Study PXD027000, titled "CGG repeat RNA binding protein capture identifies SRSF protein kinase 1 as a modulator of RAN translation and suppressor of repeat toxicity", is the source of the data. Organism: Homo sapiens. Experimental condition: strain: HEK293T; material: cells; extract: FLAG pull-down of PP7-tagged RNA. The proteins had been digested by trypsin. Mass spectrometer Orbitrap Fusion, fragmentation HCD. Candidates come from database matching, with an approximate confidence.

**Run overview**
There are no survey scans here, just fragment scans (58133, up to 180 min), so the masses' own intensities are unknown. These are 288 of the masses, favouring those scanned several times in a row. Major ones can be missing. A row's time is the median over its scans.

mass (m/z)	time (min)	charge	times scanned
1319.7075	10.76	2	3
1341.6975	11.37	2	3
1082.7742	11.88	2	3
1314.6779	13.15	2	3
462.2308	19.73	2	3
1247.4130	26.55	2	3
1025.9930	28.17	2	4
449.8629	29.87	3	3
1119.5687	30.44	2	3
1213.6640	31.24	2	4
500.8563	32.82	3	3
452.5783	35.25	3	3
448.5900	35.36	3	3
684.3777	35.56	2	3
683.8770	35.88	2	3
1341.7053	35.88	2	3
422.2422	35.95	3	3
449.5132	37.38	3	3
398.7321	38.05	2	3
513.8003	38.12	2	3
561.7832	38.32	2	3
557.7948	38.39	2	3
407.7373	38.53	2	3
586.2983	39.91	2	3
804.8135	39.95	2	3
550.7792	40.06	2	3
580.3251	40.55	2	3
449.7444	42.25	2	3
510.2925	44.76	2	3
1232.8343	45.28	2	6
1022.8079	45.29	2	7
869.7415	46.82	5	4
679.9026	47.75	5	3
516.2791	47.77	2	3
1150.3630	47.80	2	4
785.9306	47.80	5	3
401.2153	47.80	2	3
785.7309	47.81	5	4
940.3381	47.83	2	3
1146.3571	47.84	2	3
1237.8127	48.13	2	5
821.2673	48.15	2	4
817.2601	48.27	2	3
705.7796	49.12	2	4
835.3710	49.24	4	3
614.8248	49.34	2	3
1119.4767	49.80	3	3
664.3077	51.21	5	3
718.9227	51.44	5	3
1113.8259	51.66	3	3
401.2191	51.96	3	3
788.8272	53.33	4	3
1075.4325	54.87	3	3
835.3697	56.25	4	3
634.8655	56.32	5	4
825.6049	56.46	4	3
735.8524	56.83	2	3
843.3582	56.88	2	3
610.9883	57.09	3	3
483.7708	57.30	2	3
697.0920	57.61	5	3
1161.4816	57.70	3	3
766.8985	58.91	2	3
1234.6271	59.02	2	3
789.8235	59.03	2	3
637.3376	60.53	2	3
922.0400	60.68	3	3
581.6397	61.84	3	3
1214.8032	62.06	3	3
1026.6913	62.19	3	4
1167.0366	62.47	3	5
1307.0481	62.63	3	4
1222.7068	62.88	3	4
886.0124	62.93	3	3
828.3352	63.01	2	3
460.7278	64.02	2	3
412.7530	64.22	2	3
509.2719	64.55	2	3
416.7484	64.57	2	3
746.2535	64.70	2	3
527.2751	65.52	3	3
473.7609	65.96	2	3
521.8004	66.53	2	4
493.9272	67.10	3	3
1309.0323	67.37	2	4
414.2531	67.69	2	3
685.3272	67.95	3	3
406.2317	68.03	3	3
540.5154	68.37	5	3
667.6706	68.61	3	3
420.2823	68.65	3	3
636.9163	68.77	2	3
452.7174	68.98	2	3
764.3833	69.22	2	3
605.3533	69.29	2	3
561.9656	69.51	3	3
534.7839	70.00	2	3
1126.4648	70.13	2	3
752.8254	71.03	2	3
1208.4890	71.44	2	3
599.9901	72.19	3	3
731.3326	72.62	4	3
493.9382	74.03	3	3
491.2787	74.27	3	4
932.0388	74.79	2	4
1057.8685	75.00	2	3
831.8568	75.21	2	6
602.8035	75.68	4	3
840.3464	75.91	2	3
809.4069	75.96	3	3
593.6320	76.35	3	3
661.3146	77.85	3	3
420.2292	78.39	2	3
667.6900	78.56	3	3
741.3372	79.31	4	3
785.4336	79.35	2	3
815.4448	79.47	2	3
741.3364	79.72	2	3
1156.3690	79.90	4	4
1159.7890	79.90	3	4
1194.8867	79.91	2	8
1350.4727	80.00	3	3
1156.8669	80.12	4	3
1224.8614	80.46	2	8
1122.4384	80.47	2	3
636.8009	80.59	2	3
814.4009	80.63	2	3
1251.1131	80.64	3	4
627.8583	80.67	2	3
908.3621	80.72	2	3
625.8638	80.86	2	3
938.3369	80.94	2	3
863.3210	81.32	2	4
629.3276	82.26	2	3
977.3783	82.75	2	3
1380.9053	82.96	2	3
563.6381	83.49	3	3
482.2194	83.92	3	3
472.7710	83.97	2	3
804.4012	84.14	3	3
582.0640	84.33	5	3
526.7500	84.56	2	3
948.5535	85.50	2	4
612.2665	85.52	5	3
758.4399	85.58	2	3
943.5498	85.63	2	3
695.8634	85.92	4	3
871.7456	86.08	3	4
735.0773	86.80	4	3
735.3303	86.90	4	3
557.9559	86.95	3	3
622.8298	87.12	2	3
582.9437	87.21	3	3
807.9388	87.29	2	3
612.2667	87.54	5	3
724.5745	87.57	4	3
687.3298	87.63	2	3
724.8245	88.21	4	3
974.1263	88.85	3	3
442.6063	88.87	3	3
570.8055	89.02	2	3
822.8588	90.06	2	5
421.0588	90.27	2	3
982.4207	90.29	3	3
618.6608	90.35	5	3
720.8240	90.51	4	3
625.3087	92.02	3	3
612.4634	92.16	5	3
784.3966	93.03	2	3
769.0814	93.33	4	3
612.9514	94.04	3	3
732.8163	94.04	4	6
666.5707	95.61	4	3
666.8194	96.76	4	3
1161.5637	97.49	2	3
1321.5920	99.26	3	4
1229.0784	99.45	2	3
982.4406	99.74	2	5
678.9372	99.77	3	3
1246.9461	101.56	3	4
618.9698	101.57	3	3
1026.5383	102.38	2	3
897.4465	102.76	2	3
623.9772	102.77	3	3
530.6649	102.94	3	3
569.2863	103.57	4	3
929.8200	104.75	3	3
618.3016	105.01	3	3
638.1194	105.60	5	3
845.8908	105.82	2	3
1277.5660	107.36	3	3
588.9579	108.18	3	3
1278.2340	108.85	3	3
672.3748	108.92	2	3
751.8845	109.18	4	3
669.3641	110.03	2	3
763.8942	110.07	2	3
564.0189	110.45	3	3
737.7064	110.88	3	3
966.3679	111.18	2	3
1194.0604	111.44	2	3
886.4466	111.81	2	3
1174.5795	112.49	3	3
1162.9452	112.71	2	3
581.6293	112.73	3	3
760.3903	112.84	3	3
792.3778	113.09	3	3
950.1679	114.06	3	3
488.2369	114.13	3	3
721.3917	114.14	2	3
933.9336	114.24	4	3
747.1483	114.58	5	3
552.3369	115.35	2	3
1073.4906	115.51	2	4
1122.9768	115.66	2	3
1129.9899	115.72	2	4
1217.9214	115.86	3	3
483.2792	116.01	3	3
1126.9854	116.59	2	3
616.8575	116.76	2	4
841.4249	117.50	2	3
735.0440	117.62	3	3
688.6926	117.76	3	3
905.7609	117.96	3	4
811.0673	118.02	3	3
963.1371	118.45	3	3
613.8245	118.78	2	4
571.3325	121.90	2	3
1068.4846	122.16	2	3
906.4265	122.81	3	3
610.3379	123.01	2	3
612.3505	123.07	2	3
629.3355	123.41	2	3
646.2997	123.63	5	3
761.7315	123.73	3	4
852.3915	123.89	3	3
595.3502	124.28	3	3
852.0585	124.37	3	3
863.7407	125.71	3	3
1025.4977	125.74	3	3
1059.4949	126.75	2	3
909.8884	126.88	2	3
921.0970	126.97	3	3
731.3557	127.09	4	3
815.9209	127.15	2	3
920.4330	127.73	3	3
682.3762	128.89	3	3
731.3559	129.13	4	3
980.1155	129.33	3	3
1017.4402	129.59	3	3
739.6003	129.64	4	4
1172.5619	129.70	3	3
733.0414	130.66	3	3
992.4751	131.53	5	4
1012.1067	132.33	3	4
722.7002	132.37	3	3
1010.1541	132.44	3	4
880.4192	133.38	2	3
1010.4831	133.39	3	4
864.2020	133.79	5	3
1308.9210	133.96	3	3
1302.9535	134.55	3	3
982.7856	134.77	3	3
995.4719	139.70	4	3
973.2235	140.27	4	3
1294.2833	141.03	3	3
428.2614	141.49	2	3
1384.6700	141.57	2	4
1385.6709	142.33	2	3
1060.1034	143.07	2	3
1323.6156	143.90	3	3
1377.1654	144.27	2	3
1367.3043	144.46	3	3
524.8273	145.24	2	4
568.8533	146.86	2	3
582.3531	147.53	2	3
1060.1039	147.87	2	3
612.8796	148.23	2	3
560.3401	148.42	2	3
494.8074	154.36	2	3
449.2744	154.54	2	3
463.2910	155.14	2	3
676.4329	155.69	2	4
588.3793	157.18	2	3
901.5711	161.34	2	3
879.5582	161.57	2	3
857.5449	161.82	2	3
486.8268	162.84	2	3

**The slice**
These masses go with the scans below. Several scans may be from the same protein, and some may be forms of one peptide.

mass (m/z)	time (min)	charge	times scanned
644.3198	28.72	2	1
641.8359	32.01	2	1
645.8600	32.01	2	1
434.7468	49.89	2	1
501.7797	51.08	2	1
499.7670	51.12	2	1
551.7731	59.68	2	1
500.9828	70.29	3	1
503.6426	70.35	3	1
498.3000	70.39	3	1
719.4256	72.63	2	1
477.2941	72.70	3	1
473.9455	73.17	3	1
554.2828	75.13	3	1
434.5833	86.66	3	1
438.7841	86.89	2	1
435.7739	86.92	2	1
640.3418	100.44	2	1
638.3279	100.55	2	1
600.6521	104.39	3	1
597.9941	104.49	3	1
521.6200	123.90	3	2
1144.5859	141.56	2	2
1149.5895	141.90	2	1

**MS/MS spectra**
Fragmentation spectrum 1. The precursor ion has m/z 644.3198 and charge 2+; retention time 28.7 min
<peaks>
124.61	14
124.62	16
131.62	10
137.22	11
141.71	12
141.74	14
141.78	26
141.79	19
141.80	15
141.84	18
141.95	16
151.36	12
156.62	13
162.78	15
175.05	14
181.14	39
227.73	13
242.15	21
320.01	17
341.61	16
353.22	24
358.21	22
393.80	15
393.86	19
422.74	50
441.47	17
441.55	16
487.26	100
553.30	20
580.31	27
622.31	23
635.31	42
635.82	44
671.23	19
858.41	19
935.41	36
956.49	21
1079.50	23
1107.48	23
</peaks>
Best hit: AGADEER[+6.0201]AETAR[+6.0201], 0.99
Source protein: T-complex protein 1 subunit beta (CCT2, P78371)
Marked peaks:
181.14,y1
353.22,y3
358.21,y6++
422.74,y7++
487.26,y8++
553.30,y5
635.31,parent-H2O++
635.82,parent-H2O++ isotope
935.41,b9

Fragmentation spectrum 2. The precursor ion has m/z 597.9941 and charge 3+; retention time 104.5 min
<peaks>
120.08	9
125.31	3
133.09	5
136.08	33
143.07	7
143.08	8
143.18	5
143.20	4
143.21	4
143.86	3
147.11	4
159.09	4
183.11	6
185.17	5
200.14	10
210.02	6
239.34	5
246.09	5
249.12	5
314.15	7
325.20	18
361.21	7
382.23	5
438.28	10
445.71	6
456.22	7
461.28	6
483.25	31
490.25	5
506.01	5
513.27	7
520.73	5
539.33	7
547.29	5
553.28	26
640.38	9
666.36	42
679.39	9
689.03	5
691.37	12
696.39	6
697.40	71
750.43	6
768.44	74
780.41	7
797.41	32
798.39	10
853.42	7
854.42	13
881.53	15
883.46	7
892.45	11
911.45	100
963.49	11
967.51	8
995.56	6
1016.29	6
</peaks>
Best hit: FR[+6.0201]QDLMNIAGTTLSSK[+4.0251], 0.99
Source protein: T-complex protein 1 subunit beta (CCT2, P78371)
Marked peaks:
120.08,immonium F
246.09,internal MN
325.20,y3
438.28,y4
456.22,b7++
539.33,y5
553.28,b4
640.38,y6
666.36,b5
679.39,y7-H2O
697.40,y7
750.43,y8-H2O
768.44,y8
797.41,b6
881.53,y9
883.46,a7
911.45,b7
995.56,y10

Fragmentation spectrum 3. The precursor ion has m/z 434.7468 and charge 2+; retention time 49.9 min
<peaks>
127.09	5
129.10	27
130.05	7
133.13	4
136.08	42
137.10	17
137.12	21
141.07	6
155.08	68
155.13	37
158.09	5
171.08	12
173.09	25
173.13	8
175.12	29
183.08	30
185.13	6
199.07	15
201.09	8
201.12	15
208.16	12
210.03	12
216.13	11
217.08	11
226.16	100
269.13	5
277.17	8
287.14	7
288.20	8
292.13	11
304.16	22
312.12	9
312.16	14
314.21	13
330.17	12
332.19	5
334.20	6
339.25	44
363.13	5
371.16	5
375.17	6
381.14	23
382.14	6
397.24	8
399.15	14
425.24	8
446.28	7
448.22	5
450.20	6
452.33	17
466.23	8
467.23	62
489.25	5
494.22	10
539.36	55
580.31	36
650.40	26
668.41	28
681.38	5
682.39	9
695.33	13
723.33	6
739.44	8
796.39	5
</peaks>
Best hit: EAESLIAK[+8.0142], 0.99
Source protein: T-complex protein 1 subunit beta (CCT2, P78371)
Marked peaks:
137.12,y1-H2O
155.13,y1
173.09,a2
183.08,b2-H2O
201.09,b2
208.16,y2-H2O
226.16,y2
312.12,b3-H2O
312.16,internal ESL-H2O
314.21,internal SLI
330.17,internal ESL
339.25,y3
399.15,b4-H2O
452.33,y4
539.36,y5
650.40,y6-H2O
668.41,y6
739.44,y7

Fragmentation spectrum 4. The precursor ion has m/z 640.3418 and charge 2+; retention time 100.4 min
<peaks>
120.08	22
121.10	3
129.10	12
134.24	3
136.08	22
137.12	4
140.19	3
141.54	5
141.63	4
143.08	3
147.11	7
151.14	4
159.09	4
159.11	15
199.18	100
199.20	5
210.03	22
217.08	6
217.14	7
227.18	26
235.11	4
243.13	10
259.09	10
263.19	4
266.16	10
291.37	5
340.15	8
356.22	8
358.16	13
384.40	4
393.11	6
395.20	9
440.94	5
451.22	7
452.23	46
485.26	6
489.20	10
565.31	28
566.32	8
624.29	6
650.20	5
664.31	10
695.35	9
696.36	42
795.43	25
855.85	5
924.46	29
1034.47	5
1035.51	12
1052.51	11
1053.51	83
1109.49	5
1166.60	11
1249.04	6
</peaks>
Best hit: LIEEVMIGEDK[+4.0251], 0.99
Source protein: T-complex protein 1 subunit beta (CCT2, P78371)
Marked peaks:
151.14,y1
199.18,a2
227.18,b2
243.13,internal IE
259.09,internal EE
266.16,y2
340.15,internal EEV-H2O
356.22,b3
358.16,internal EEV
395.20,y3
452.23,y4
485.26,b4
489.20,internal EEVM
565.31,y5
566.32,b5-H2O
696.36,y6
795.43,y7
924.46,y8
1035.51,y9-H2O
1053.51,y9
1166.60,y10

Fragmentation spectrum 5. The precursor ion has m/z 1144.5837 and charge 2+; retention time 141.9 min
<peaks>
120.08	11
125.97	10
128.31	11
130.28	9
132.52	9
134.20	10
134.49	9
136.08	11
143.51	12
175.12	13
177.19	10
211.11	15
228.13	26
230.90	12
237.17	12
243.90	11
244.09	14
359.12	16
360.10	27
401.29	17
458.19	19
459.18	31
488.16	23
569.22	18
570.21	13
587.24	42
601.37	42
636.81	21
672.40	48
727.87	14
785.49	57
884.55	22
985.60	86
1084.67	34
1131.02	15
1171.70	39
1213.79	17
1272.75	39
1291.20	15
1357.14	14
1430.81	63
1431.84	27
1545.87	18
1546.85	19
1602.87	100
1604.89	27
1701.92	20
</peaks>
Best hit: VQDDEVGDGTTSVTVLAAELLR, 0.99
Source protein: T-complex protein 1 subunit beta (CCT2, P78371)
Marked peaks:
175.12,y1
211.11,b2-NH3
228.13,b2
244.09,internal QD
359.12,internal QDD
360.10,internal DDE
401.29,y3
458.19,b4
488.16,internal QDDE
569.22,b5-H2O
570.21,b5-NH3
587.24,b5
601.37,y5
672.40,y6
785.49,y7
884.55,y8
985.60,y9
1084.67,y10
1171.70,y11
1272.75,y12
1430.81,y14
1602.87,y16
1701.92,y17

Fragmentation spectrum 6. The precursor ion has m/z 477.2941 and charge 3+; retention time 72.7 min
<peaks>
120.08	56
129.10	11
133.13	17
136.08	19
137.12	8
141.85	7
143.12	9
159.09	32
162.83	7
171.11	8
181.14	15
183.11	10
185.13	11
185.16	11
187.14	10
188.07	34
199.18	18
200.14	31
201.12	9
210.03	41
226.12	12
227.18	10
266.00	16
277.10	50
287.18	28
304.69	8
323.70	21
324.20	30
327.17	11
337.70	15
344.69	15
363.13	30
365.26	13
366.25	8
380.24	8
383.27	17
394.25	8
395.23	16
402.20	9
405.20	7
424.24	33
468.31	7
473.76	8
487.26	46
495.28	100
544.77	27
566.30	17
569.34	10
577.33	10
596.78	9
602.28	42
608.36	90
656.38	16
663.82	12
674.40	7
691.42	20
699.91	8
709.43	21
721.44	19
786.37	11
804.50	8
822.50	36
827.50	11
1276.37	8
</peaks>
Best hit: K[+4.0251]IHPQTIIAGWR[+6.0201], 0.99
Source protein: T-complex protein 1 subunit beta (CCT2, P78371)
Marked peaks:
159.09,immonium W
181.14,y1
304.69,b5++
327.17,internal PQT
365.26,b3-H2O
366.25,b3-NH3
383.27,b3
424.24,y3
468.31,b8++
495.28,y4
608.36,y5
691.42,b6-H2O
709.43,b6
721.44,y6
804.50,b7-H2O
822.50,b7

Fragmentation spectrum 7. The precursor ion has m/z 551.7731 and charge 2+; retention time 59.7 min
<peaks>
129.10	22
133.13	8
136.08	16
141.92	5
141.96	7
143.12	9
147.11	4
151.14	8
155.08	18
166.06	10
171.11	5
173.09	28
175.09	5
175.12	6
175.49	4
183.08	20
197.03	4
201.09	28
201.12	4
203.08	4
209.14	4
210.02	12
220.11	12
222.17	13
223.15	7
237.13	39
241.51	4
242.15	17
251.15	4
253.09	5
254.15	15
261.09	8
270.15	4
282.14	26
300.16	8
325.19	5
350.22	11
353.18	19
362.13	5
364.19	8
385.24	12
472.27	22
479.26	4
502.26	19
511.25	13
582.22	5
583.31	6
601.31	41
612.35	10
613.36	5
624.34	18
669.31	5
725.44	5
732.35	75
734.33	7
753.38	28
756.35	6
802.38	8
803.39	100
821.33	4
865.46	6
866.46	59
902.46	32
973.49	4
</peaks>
Best hit: EAVAMESYAK[+4.0251], 0.99
Source protein: T-complex protein 1 subunit beta (CCT2, P78371)
Marked peaks:
133.13,y1-H2O
136.08,immonium Y
143.12,internal AV-CO
151.14,y1
171.11,internal AV
173.09,a2
175.09,internal AM-CO
183.08,b2-H2O
201.09,b2
203.08,internal AM
222.17,y2
242.15,internal AVA
261.09,internal ME
282.14,b3-H2O
300.16,b3
353.18,b4-H2O
385.24,y3
472.27,y4
583.31,y5-H2O
601.31,y5
732.35,y6
803.39,y7
902.46,y8
973.49,y9

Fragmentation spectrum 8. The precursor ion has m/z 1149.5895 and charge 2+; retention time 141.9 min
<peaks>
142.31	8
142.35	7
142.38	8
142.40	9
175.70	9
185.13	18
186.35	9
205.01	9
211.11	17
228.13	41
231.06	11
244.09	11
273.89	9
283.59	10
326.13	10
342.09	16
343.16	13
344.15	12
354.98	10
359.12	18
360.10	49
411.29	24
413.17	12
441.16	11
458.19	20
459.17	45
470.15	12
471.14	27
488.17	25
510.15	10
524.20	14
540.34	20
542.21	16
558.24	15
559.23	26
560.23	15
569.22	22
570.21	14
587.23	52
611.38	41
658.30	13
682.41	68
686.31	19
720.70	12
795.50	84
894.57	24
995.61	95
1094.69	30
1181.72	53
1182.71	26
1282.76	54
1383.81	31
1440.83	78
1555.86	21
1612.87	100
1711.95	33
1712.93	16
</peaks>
Against scan 5, the neutral mass is about 10.01 Da heavier. Shared peaks include that scan's b2, b4 and b5. Shifted by that mass: that scan's y1 to 185.13, y3 to 411.29, y5 to 611.38, y6 to 682.41, y7 to 795.50.
Best hit: VQDDEVGDGTTSVTVLAAELLR[+10.0083], 0.99
Source protein: T-complex protein 1 subunit beta (CCT2, P78371)
Marked peaks:
185.13,y1
211.11,b2-NH3
228.13,b2
231.06,internal DD
244.09,internal QD
326.13,b3-NH3
342.09,internal DDE-H2O
343.16,b3
344.15,internal DEV
359.12,internal QDD
360.10,internal DDE
411.29,y3
441.16,b4-NH3
458.19,b4
459.17,internal DDEV
488.17,internal QDDE
540.34,y4
559.23,a5
569.22,b5-H2O
570.21,b5-NH3
587.23,b5
611.38,y5
682.41,y6
686.31,b6
795.50,y7
894.57,y8
995.61,y9
1094.69,y10
1181.72,y11
1282.76,y12
1383.81,y13
1440.83,y14
1555.86,y15
1612.87,y16
1711.95,y17

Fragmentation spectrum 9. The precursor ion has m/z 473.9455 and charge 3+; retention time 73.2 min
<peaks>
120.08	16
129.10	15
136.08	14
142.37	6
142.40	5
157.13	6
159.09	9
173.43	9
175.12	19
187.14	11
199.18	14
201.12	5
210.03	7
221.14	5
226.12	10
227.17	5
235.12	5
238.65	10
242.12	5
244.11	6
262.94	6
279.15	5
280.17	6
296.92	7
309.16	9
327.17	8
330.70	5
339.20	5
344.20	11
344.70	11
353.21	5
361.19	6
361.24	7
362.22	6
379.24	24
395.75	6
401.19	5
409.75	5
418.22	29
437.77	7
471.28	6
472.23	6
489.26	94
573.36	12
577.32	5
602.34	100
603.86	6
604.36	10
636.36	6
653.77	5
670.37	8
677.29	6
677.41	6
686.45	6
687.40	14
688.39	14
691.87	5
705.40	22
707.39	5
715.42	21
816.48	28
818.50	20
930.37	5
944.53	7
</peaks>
Best hit: KIHPQTIIAGWR, 0.99
Source protein: T-complex protein 1 subunit beta (CCT2, P78371)
Marked peaks:
159.09,immonium W
175.12,y1
199.18,internal II-CO
226.12,internal PQ
227.17,internal II
235.12,internal HP
238.65,b4++
244.11,internal GW
309.16,internal PQT-H2O
327.17,internal PQT
344.20,b6-H2O++
344.70,b6-NH3++
353.21,b6++
361.19,y2
361.24,b3-H2O
362.22,b3-NH3
379.24,b3
401.19,y3-NH3
409.75,b7++
418.22,y3
472.23,y4-NH3
489.26,y4
602.34,y5
604.36,b5
677.41,a6
687.40,b6-H2O
688.39,b6-NH3
705.40,b6
715.42,y6
816.48,y7
818.50,b7
944.53,y8

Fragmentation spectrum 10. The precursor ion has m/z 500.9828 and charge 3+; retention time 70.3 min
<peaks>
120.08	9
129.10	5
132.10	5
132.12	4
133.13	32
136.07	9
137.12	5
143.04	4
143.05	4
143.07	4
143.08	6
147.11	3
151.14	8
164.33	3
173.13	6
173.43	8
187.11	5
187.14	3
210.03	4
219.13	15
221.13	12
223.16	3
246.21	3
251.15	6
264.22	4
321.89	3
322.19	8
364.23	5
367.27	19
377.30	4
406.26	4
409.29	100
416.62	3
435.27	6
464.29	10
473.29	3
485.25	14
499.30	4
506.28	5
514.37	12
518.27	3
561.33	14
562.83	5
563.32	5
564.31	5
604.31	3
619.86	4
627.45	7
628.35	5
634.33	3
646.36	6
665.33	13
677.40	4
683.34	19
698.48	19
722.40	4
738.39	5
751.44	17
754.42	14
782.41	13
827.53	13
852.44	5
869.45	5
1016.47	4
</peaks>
Best hit: LK[+4.0251]GSGNLEAIHIIK[+4.0251], 0.99
Source protein: T-complex protein 1 subunit beta (CCT2, P78371)
Marked peaks:
133.13,y1-H2O
151.14,y1
246.21,b2
264.22,y2
377.30,y3
514.37,y4
561.33,b6
562.83,b11++
563.32,b11++ isotope
619.86,y12-NH3++
627.45,y5
698.48,y6
827.53,y7

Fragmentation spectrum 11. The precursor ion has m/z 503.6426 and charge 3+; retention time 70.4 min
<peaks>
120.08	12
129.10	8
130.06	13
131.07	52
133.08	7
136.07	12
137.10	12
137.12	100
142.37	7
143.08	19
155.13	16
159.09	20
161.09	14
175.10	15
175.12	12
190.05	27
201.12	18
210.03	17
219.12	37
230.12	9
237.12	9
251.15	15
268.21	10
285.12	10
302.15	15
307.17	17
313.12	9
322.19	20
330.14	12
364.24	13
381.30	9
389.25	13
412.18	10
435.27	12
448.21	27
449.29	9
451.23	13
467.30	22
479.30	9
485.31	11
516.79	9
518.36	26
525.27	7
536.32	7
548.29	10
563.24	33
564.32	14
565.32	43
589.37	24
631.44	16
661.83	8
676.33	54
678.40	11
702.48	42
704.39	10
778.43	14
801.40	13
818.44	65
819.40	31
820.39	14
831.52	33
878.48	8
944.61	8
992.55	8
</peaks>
Best hit: LK[+8.0142]GSGNLEAIHIIK[+8.0142], 0.99
Source protein: T-complex protein 1 subunit beta (CCT2, P78371)
Marked peaks:
137.12,y1-H2O
155.13,y1
268.21,y2
381.30,y3
518.36,y4
548.29,b6-NH3
565.32,b6
631.44,y5
678.40,b7
702.48,y6
831.52,y7
878.48,b9
944.61,y8

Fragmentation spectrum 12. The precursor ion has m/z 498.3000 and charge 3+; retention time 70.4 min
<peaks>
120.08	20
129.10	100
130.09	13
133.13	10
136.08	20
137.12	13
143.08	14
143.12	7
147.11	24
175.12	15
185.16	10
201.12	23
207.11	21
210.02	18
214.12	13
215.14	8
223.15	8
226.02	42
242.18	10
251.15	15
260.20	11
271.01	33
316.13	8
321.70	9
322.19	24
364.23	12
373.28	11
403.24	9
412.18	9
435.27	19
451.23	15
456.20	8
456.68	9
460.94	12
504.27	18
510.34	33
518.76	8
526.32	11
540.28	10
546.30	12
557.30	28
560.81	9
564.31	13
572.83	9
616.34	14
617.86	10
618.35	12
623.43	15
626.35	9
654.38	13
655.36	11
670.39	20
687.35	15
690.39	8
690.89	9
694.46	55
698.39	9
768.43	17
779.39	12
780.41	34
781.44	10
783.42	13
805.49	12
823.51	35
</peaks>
Best hit: LKGSGNLEAIHIIK, 0.99
Source protein: T-complex protein 1 subunit beta (CCT2, P78371)
Marked peaks:
129.10,y1-H2O
130.09,y1-NH3
147.11,y1
242.18,b2
260.20,y2
316.13,internal GSGN
322.19,internal AIH
364.23,internal IHI
373.28,y3
435.27,internal AIHI
451.23,internal EAIH
510.34,y4
540.28,b6-NH3
557.30,b6
560.81,b11++
623.43,y5
626.35,y12++
670.39,b7
694.46,y6
805.49,y7-H2O
823.51,y7

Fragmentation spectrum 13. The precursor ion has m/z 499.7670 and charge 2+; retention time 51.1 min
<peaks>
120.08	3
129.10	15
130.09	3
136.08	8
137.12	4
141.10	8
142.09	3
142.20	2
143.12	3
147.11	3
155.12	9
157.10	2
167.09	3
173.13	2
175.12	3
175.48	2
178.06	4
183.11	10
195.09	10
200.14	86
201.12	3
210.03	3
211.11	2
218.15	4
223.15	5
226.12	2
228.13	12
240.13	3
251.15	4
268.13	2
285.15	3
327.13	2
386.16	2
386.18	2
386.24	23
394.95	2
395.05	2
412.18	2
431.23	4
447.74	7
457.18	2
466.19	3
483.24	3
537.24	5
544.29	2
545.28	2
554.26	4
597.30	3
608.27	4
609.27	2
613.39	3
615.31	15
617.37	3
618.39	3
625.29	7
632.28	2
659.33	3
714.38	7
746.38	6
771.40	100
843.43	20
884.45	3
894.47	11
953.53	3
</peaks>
Best hit: NIGVDNPAAK, 0.99
Source protein: T-complex protein 1 subunit beta (CCT2, P78371)
Marked peaks:
129.10,y1-H2O
130.09,y1-NH3
147.11,y1
157.10,internal GV
200.14,a2
201.12,y2-NH3
211.11,b2-NH3
218.15,y2
228.13,b2
240.13,internal PAA
268.13,b3-NH3
285.15,b3
327.13,internal DNP
386.16,internal GVDN
386.24,y4
597.30,y6-H2O
615.31,y6
714.38,y7
771.40,y8

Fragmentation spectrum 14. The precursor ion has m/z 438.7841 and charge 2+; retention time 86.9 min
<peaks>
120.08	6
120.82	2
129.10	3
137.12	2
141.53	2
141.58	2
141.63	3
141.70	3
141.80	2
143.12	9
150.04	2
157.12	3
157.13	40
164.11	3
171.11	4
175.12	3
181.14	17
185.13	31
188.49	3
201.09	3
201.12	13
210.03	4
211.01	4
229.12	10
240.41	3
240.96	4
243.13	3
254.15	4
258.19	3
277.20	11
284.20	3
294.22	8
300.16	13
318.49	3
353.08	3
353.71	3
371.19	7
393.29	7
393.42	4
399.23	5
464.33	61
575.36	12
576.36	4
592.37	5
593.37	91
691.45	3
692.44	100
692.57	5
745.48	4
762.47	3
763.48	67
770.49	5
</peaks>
Best hit: LAVEAVLR[+6.0201], 0.99
Source protein: T-complex protein 1 subunit beta (CCT2, P78371)
Marked peaks:
143.12,internal AV-CO
157.13,a2
164.11,y1-NH3
171.11,internal AV
181.14,y1
185.13,b2
201.09,internal EA
201.12,internal VE-CO
229.12,internal VE
277.20,y2-NH3
284.20,b3
294.22,y2
300.16,internal AVE
371.19,internal AVEA
393.29,y3
399.23,internal VEAV
464.33,y4
575.36,y5-H2O
593.37,y5
692.44,y6
763.48,y7

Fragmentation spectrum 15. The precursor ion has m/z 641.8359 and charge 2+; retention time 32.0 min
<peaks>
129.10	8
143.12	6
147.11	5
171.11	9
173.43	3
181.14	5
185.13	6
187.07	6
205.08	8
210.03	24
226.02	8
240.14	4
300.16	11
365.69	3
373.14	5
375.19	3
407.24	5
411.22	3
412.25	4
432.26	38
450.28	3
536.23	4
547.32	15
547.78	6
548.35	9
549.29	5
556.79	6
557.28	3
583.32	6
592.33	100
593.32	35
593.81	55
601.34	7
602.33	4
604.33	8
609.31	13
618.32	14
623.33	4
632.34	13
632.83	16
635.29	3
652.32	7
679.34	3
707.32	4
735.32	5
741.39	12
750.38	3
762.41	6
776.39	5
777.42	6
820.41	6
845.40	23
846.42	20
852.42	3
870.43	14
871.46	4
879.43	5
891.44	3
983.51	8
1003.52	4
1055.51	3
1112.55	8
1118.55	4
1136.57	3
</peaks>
Best hit: VAEIEHAEKEK, 0.99
Source protein: T-complex protein 1 subunit beta (CCT2, P78371)
Marked peaks:
129.10,y1-H2O
143.12,a2
147.11,y1
171.11,b2
300.16,b3
547.78,y9-H2O++
556.79,y9++
604.33,y5
632.83,parent-H2O++
679.34,b6
741.39,y6
750.38,b7
852.42,y7-H2O
870.43,y7
879.43,b8
983.51,y8
1112.55,y9
1118.55,b10-H2O
1136.57,b10

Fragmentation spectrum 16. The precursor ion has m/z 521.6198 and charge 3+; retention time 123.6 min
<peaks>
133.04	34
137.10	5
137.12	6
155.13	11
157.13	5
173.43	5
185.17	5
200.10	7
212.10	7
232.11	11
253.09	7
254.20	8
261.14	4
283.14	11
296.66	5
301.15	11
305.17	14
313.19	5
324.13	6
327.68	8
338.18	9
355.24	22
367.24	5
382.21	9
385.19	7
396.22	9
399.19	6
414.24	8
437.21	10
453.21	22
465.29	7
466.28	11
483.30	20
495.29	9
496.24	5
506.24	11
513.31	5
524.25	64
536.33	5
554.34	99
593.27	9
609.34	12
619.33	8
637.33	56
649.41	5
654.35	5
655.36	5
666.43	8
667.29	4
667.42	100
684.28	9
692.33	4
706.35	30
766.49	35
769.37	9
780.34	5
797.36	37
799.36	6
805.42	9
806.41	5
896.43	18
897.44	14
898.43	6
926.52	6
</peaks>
Best hit: SLHDALC[+57.0215]VLAQTVK[+8.0142], 0.99
Source protein: T-complex protein 1 subunit beta (CCT2, P78371)
Marked peaks:
133.04,immonium C(cam)
137.12,y1-H2O
155.13,y1
200.10,internal AQ
253.09,internal HD
254.20,y2
283.14,internal AQT-H2O
301.15,internal AQT
313.19,internal LAQ
324.13,internal HDA
338.18,b3
355.24,y3
399.19,b7++
414.24,internal LAQT
437.21,internal LHDA
453.21,b4
465.29,y4-H2O
466.28,y4-NH3
483.30,y4
506.24,b5-H2O
524.25,b5
536.33,y5-H2O
554.34,y5
609.34,a6
619.33,b6-H2O
637.33,b6
649.41,y6-H2O
667.42,y6
766.49,y7
769.37,a7
797.36,b7
896.43,b8
926.52,y8

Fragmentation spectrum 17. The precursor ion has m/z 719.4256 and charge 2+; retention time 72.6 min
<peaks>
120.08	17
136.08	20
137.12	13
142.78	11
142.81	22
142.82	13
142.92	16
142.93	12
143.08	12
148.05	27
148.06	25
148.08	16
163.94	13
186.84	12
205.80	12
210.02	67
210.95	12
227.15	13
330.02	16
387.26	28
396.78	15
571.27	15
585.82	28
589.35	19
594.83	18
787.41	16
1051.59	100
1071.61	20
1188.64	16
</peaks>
Best hit: K[+8.0142]IHPQTIIAGWR[+10.0083], 0.50
Source protein: T-complex protein 1 subunit beta (CCT2, P78371), if the peptide is right
Marked peaks:
387.26,b3
585.82,y10-H2O++
594.83,y10++
1051.59,y9
1188.64,y10

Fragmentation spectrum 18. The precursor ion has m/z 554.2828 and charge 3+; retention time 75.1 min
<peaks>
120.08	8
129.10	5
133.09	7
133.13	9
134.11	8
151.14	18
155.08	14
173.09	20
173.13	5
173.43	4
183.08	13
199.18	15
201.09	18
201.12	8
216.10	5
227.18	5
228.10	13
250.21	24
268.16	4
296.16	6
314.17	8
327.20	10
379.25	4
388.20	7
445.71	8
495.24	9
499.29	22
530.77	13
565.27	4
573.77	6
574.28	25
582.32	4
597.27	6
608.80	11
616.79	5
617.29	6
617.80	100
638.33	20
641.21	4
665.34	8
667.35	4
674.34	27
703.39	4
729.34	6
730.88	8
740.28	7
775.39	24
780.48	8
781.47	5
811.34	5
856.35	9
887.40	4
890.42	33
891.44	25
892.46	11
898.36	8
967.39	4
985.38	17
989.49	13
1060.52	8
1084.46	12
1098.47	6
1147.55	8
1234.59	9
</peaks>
Best hit: EALLSSAVDHGSDEVK[+4.0251], 0.99
Source protein: T-complex protein 1 subunit beta (CCT2, P78371)
Marked peaks:
133.13,y1-H2O
134.11,y1-NH3
151.14,y1
173.09,a2
173.13,internal LS-CO
183.08,b2-H2O
199.18,internal LL-CO
201.09,b2
201.12,internal LS
227.18,internal LL
250.21,y2
296.16,b3-H2O
314.17,b3
379.25,y3
388.20,y7++
445.71,y8++
495.24,y9++
530.77,y10++
565.27,y11-H2O++
574.28,y11++
617.80,y12++
638.33,y6
665.34,y13-H2O++
674.34,y13++
730.88,y14++
775.39,y7
890.42,y8
989.49,y9
1060.52,y10
1147.55,y11
1234.59,y12

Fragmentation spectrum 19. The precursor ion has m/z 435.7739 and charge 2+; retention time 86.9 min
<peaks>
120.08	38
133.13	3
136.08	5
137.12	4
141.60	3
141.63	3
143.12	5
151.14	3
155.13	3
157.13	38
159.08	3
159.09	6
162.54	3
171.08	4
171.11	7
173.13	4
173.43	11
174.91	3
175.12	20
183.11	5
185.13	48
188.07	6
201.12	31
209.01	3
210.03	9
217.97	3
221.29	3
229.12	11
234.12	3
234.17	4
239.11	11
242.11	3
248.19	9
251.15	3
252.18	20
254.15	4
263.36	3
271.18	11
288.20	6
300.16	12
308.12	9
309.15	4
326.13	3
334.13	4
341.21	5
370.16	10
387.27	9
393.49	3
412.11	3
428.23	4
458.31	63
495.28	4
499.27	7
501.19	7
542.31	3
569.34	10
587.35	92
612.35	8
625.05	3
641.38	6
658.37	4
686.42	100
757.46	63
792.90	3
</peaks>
Relative to scan 14, the neutral mass is about 6.02 Da lighter. Recurring here: scan 14's b2. Moved by the same mass: scan 14's y1 to 175.12, y2 to 288.20, y3 to 387.27, y4 to 458.31, y5 to 587.35.
Best hit: LAVEAVLR, 0.99
Source protein: T-complex protein 1 subunit beta (CCT2, P78371)
Marked peaks:
143.12,internal AV-CO
157.13,a2
171.11,internal AV
175.12,y1
185.13,b2
201.12,internal VE-CO
229.12,internal VE
271.18,y2-NH3
288.20,y2
300.16,internal AVE
387.27,y3
458.31,y4
569.34,y5-H2O
587.35,y5
686.42,y6
757.46,y7

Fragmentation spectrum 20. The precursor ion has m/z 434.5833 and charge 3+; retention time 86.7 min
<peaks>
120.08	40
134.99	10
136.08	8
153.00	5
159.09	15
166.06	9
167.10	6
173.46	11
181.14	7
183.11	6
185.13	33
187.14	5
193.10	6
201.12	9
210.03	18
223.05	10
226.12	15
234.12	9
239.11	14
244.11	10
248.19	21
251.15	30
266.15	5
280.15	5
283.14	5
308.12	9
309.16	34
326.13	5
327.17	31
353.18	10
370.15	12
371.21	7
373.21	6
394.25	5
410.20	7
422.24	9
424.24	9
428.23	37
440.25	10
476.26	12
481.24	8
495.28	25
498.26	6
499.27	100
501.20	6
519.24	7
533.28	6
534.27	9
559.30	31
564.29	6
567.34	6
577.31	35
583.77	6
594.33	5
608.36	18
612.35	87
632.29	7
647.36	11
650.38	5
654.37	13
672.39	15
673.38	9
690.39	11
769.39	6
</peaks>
Best hit: IHPQTIIAGWR[+10.0083], 0.99
Source protein: T-complex protein 1 subunit beta (CCT2, P78371)
Marked peaks:
159.09,immonium W
185.13,y1
226.12,internal PQ
244.11,internal GW
251.15,b2
280.15,b5-H2O++
309.16,internal PQT-H2O
327.17,internal PQT
371.21,y2
428.23,y3
440.25,internal PQTI
476.26,b4
499.27,y4
559.30,b5-H2O
577.31,b5
612.35,y5
672.39,b6-H2O
690.39,b6

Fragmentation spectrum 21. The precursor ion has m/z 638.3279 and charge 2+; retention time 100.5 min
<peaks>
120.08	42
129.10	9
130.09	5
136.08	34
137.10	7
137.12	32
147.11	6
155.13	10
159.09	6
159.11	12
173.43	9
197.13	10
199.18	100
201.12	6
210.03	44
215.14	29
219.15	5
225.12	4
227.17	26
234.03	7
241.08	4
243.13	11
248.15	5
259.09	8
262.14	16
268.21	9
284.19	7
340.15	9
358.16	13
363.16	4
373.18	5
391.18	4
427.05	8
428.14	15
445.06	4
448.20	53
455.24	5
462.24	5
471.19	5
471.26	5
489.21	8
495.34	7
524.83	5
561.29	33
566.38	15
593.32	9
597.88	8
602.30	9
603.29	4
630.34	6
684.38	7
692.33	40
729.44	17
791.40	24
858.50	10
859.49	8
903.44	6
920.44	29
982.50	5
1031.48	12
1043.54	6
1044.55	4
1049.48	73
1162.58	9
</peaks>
Compared with scan 4, this peptide measures about 4.03 Da lighter. Shared peaks include scan 4's b2. Shifted by that mass: that scan's y1 to 147.11, y2 to 262.14, y4 to 448.20, y5 to 561.29, y6 to 692.33.
Best hit: LIEEVMIGEDK, 0.99
Source protein: T-complex protein 1 subunit beta (CCT2, P78371)
Marked peaks:
129.10,y1-H2O
130.09,y1-NH3
147.11,y1
199.18,a2
215.14,internal IE-CO
225.12,internal IE-H2O
227.17,b2
241.08,internal EE-H2O
243.13,internal IE
259.09,internal EE
262.14,y2
340.15,internal EEV-H2O
358.16,internal EEV
373.18,y3-H2O
448.20,y4
489.21,internal EEVM
561.29,y5
692.33,y6
791.40,y7
920.44,y8
1031.48,y9-H2O
1049.48,y9
1162.58,y10

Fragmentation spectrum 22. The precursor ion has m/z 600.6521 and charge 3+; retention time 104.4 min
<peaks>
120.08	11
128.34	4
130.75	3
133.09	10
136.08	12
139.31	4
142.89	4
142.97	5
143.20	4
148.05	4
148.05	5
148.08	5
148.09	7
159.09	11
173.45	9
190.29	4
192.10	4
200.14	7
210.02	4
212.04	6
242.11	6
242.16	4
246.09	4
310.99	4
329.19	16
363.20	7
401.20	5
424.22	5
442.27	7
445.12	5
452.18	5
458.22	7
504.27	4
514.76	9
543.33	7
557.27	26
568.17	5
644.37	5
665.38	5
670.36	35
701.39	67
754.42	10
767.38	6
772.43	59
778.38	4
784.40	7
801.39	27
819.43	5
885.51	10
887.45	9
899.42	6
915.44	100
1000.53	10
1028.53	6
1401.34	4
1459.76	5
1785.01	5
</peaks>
Best hit: FR[+10.0083]QDLMNIAGTTLSSK[+8.0142], 0.99
Source protein: T-complex protein 1 subunit beta (CCT2, P78371)
Marked peaks:
120.08,immonium F
242.16,y2
246.09,internal MN
329.19,y3
401.20,b6++
442.27,y4
458.22,b7++
514.76,b8++
543.33,y5
557.27,b4
644.37,y6
670.36,b5
701.39,y7
754.42,y8-H2O
772.43,y8
801.39,b6
885.51,y9
887.45,a7
915.44,b7
1028.53,b8

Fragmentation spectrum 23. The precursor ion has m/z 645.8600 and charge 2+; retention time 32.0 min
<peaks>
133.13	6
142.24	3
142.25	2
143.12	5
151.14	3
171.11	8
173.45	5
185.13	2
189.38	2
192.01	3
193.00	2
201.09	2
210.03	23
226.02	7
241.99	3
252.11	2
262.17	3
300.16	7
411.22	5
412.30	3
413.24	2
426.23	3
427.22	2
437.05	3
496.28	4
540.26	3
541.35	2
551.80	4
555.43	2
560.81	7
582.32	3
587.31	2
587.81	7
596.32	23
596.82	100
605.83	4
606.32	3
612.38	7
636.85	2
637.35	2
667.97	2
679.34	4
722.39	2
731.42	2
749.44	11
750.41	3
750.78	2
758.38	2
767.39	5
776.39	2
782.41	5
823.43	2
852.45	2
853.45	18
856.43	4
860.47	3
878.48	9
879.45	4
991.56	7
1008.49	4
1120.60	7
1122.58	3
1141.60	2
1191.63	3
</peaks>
Against scan 15, this peptide measures about 8.05 Da heavier. The peaks in common include that scan's b2, b3 and b6. Shifted by that mass: scan 15's y5 to 612.38, y6 to 749.44, y7 to 878.48, y8 to 991.56, y9 to 1120.60.
Best hit: VAEIEHAEK[+4.0251]EK[+4.0251], 0.99
Source protein: T-complex protein 1 subunit beta (CCT2, P78371)
Marked peaks:
133.13,y1-H2O
143.12,a2
151.14,y1
171.11,b2
262.17,y2-H2O
300.16,b3
412.30,y3
413.24,b4
496.28,y8++
541.35,y4
551.80,y9-H2O++
560.81,y9++
587.31,y10-H2O++
587.81,y10-NH3++
596.32,y10++
612.38,y5
636.85,parent-H2O++
637.35,parent-NH3++
679.34,b6
731.42,y6-H2O
749.44,y6
860.47,y7-H2O
878.48,y7
991.56,y8
1120.60,y9
1122.58,b10-H2O
1191.63,y10

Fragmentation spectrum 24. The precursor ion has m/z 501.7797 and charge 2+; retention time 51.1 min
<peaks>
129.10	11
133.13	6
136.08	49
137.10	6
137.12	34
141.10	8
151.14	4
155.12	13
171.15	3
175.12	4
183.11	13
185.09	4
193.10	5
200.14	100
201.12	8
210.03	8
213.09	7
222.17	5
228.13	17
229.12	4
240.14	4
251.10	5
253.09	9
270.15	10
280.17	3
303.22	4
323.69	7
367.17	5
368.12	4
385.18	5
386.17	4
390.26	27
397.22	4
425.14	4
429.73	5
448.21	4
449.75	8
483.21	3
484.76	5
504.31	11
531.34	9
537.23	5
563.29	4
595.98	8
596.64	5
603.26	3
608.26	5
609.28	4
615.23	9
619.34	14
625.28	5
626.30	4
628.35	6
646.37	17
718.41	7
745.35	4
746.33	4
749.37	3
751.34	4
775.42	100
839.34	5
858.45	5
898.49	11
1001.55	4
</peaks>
Against scan 13, this peptide measures about 4.03 Da heavier. Shared peaks include that scan's b2. Moved by the same mass: that scan's y1 to 151.14, y2 to 222.17, y4 to 390.26, y6 to 619.34, y7 to 718.41.
Best hit: NIGVDNPAAK[+4.0251], 0.99
Source protein: T-complex protein 1 subunit beta (CCT2, P78371)
Marked peaks:
133.13,y1-H2O
151.14,y1
200.14,a2
222.17,y2
228.13,b2
240.14,internal PAA
386.17,internal GVDN
390.26,y4
504.31,y5
619.34,y6
718.41,y7
775.42,y8

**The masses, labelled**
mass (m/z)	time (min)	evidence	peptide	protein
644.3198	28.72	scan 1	AGADEER[+6.0201]AETAR[+6.0201]	CCT2
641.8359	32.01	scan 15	VAEIEHAEKEK	CCT2
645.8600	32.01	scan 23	VAEIEHAEK[+4.0251]EK[+4.0251]	CCT2
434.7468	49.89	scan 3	EAESLIAK[+8.0142]	CCT2
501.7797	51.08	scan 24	NIGVDNPAAK[+4.0251]	CCT2
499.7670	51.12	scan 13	NIGVDNPAAK	CCT2
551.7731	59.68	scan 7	EAVAMESYAK[+4.0251]	CCT2
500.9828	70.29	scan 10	LK[+4.0251]GSGNLEAIHIIK[+4.0251]	CCT2
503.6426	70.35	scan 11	LK[+8.0142]GSGNLEAIHIIK[+8.0142]	CCT2
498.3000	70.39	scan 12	LKGSGNLEAIHIIK	CCT2
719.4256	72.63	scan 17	K[+8.0142]IHPQTIIAGWR[+10.0083] (uncertain)	CCT2, if the peptide is right
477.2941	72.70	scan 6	K[+4.0251]IHPQTIIAGWR[+6.0201]	CCT2
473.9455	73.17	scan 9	KIHPQTIIAGWR	CCT2
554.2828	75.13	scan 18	EALLSSAVDHGSDEVK[+4.0251]	CCT2
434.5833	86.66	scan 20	IHPQTIIAGWR[+10.0083]	CCT2
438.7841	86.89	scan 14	LAVEAVLR[+6.0201]	CCT2
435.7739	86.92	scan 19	LAVEAVLR	CCT2
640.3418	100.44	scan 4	LIEEVMIGEDK[+4.0251]	CCT2
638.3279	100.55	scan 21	LIEEVMIGEDK	CCT2
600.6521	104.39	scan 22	FR[+10.0083]QDLMNIAGTTLSSK[+8.0142]	CCT2
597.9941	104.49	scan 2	FR[+6.0201]QDLMNIAGTTLSSK[+4.0251]	CCT2
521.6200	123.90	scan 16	SLHDALC[+57.0215]VLAQTVK[+8.0142]	CCT2
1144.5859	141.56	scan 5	VQDDEVGDGTTSVTVLAAELLR	CCT2
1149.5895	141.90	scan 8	VQDDEVGDGTTSVTVLAAELLR[+10.0083]	CCT2

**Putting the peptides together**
- Scans 1, 2, 3, 4, 5, 6, 7, 8, 9, 10, 11, 12, 13, 14, 15, 16, 18, 19, 20, 21, 22, 23 and 24: 14 peptides of T-complex protein 1 subunit beta (CCT2, P78371). These scans cover residues 14-25, 73-82, 90-131, 139-170, 182-203, 264-274, 348-358, 389-402 and 432-441 of its 535 residues. Scan 17 may belong here too.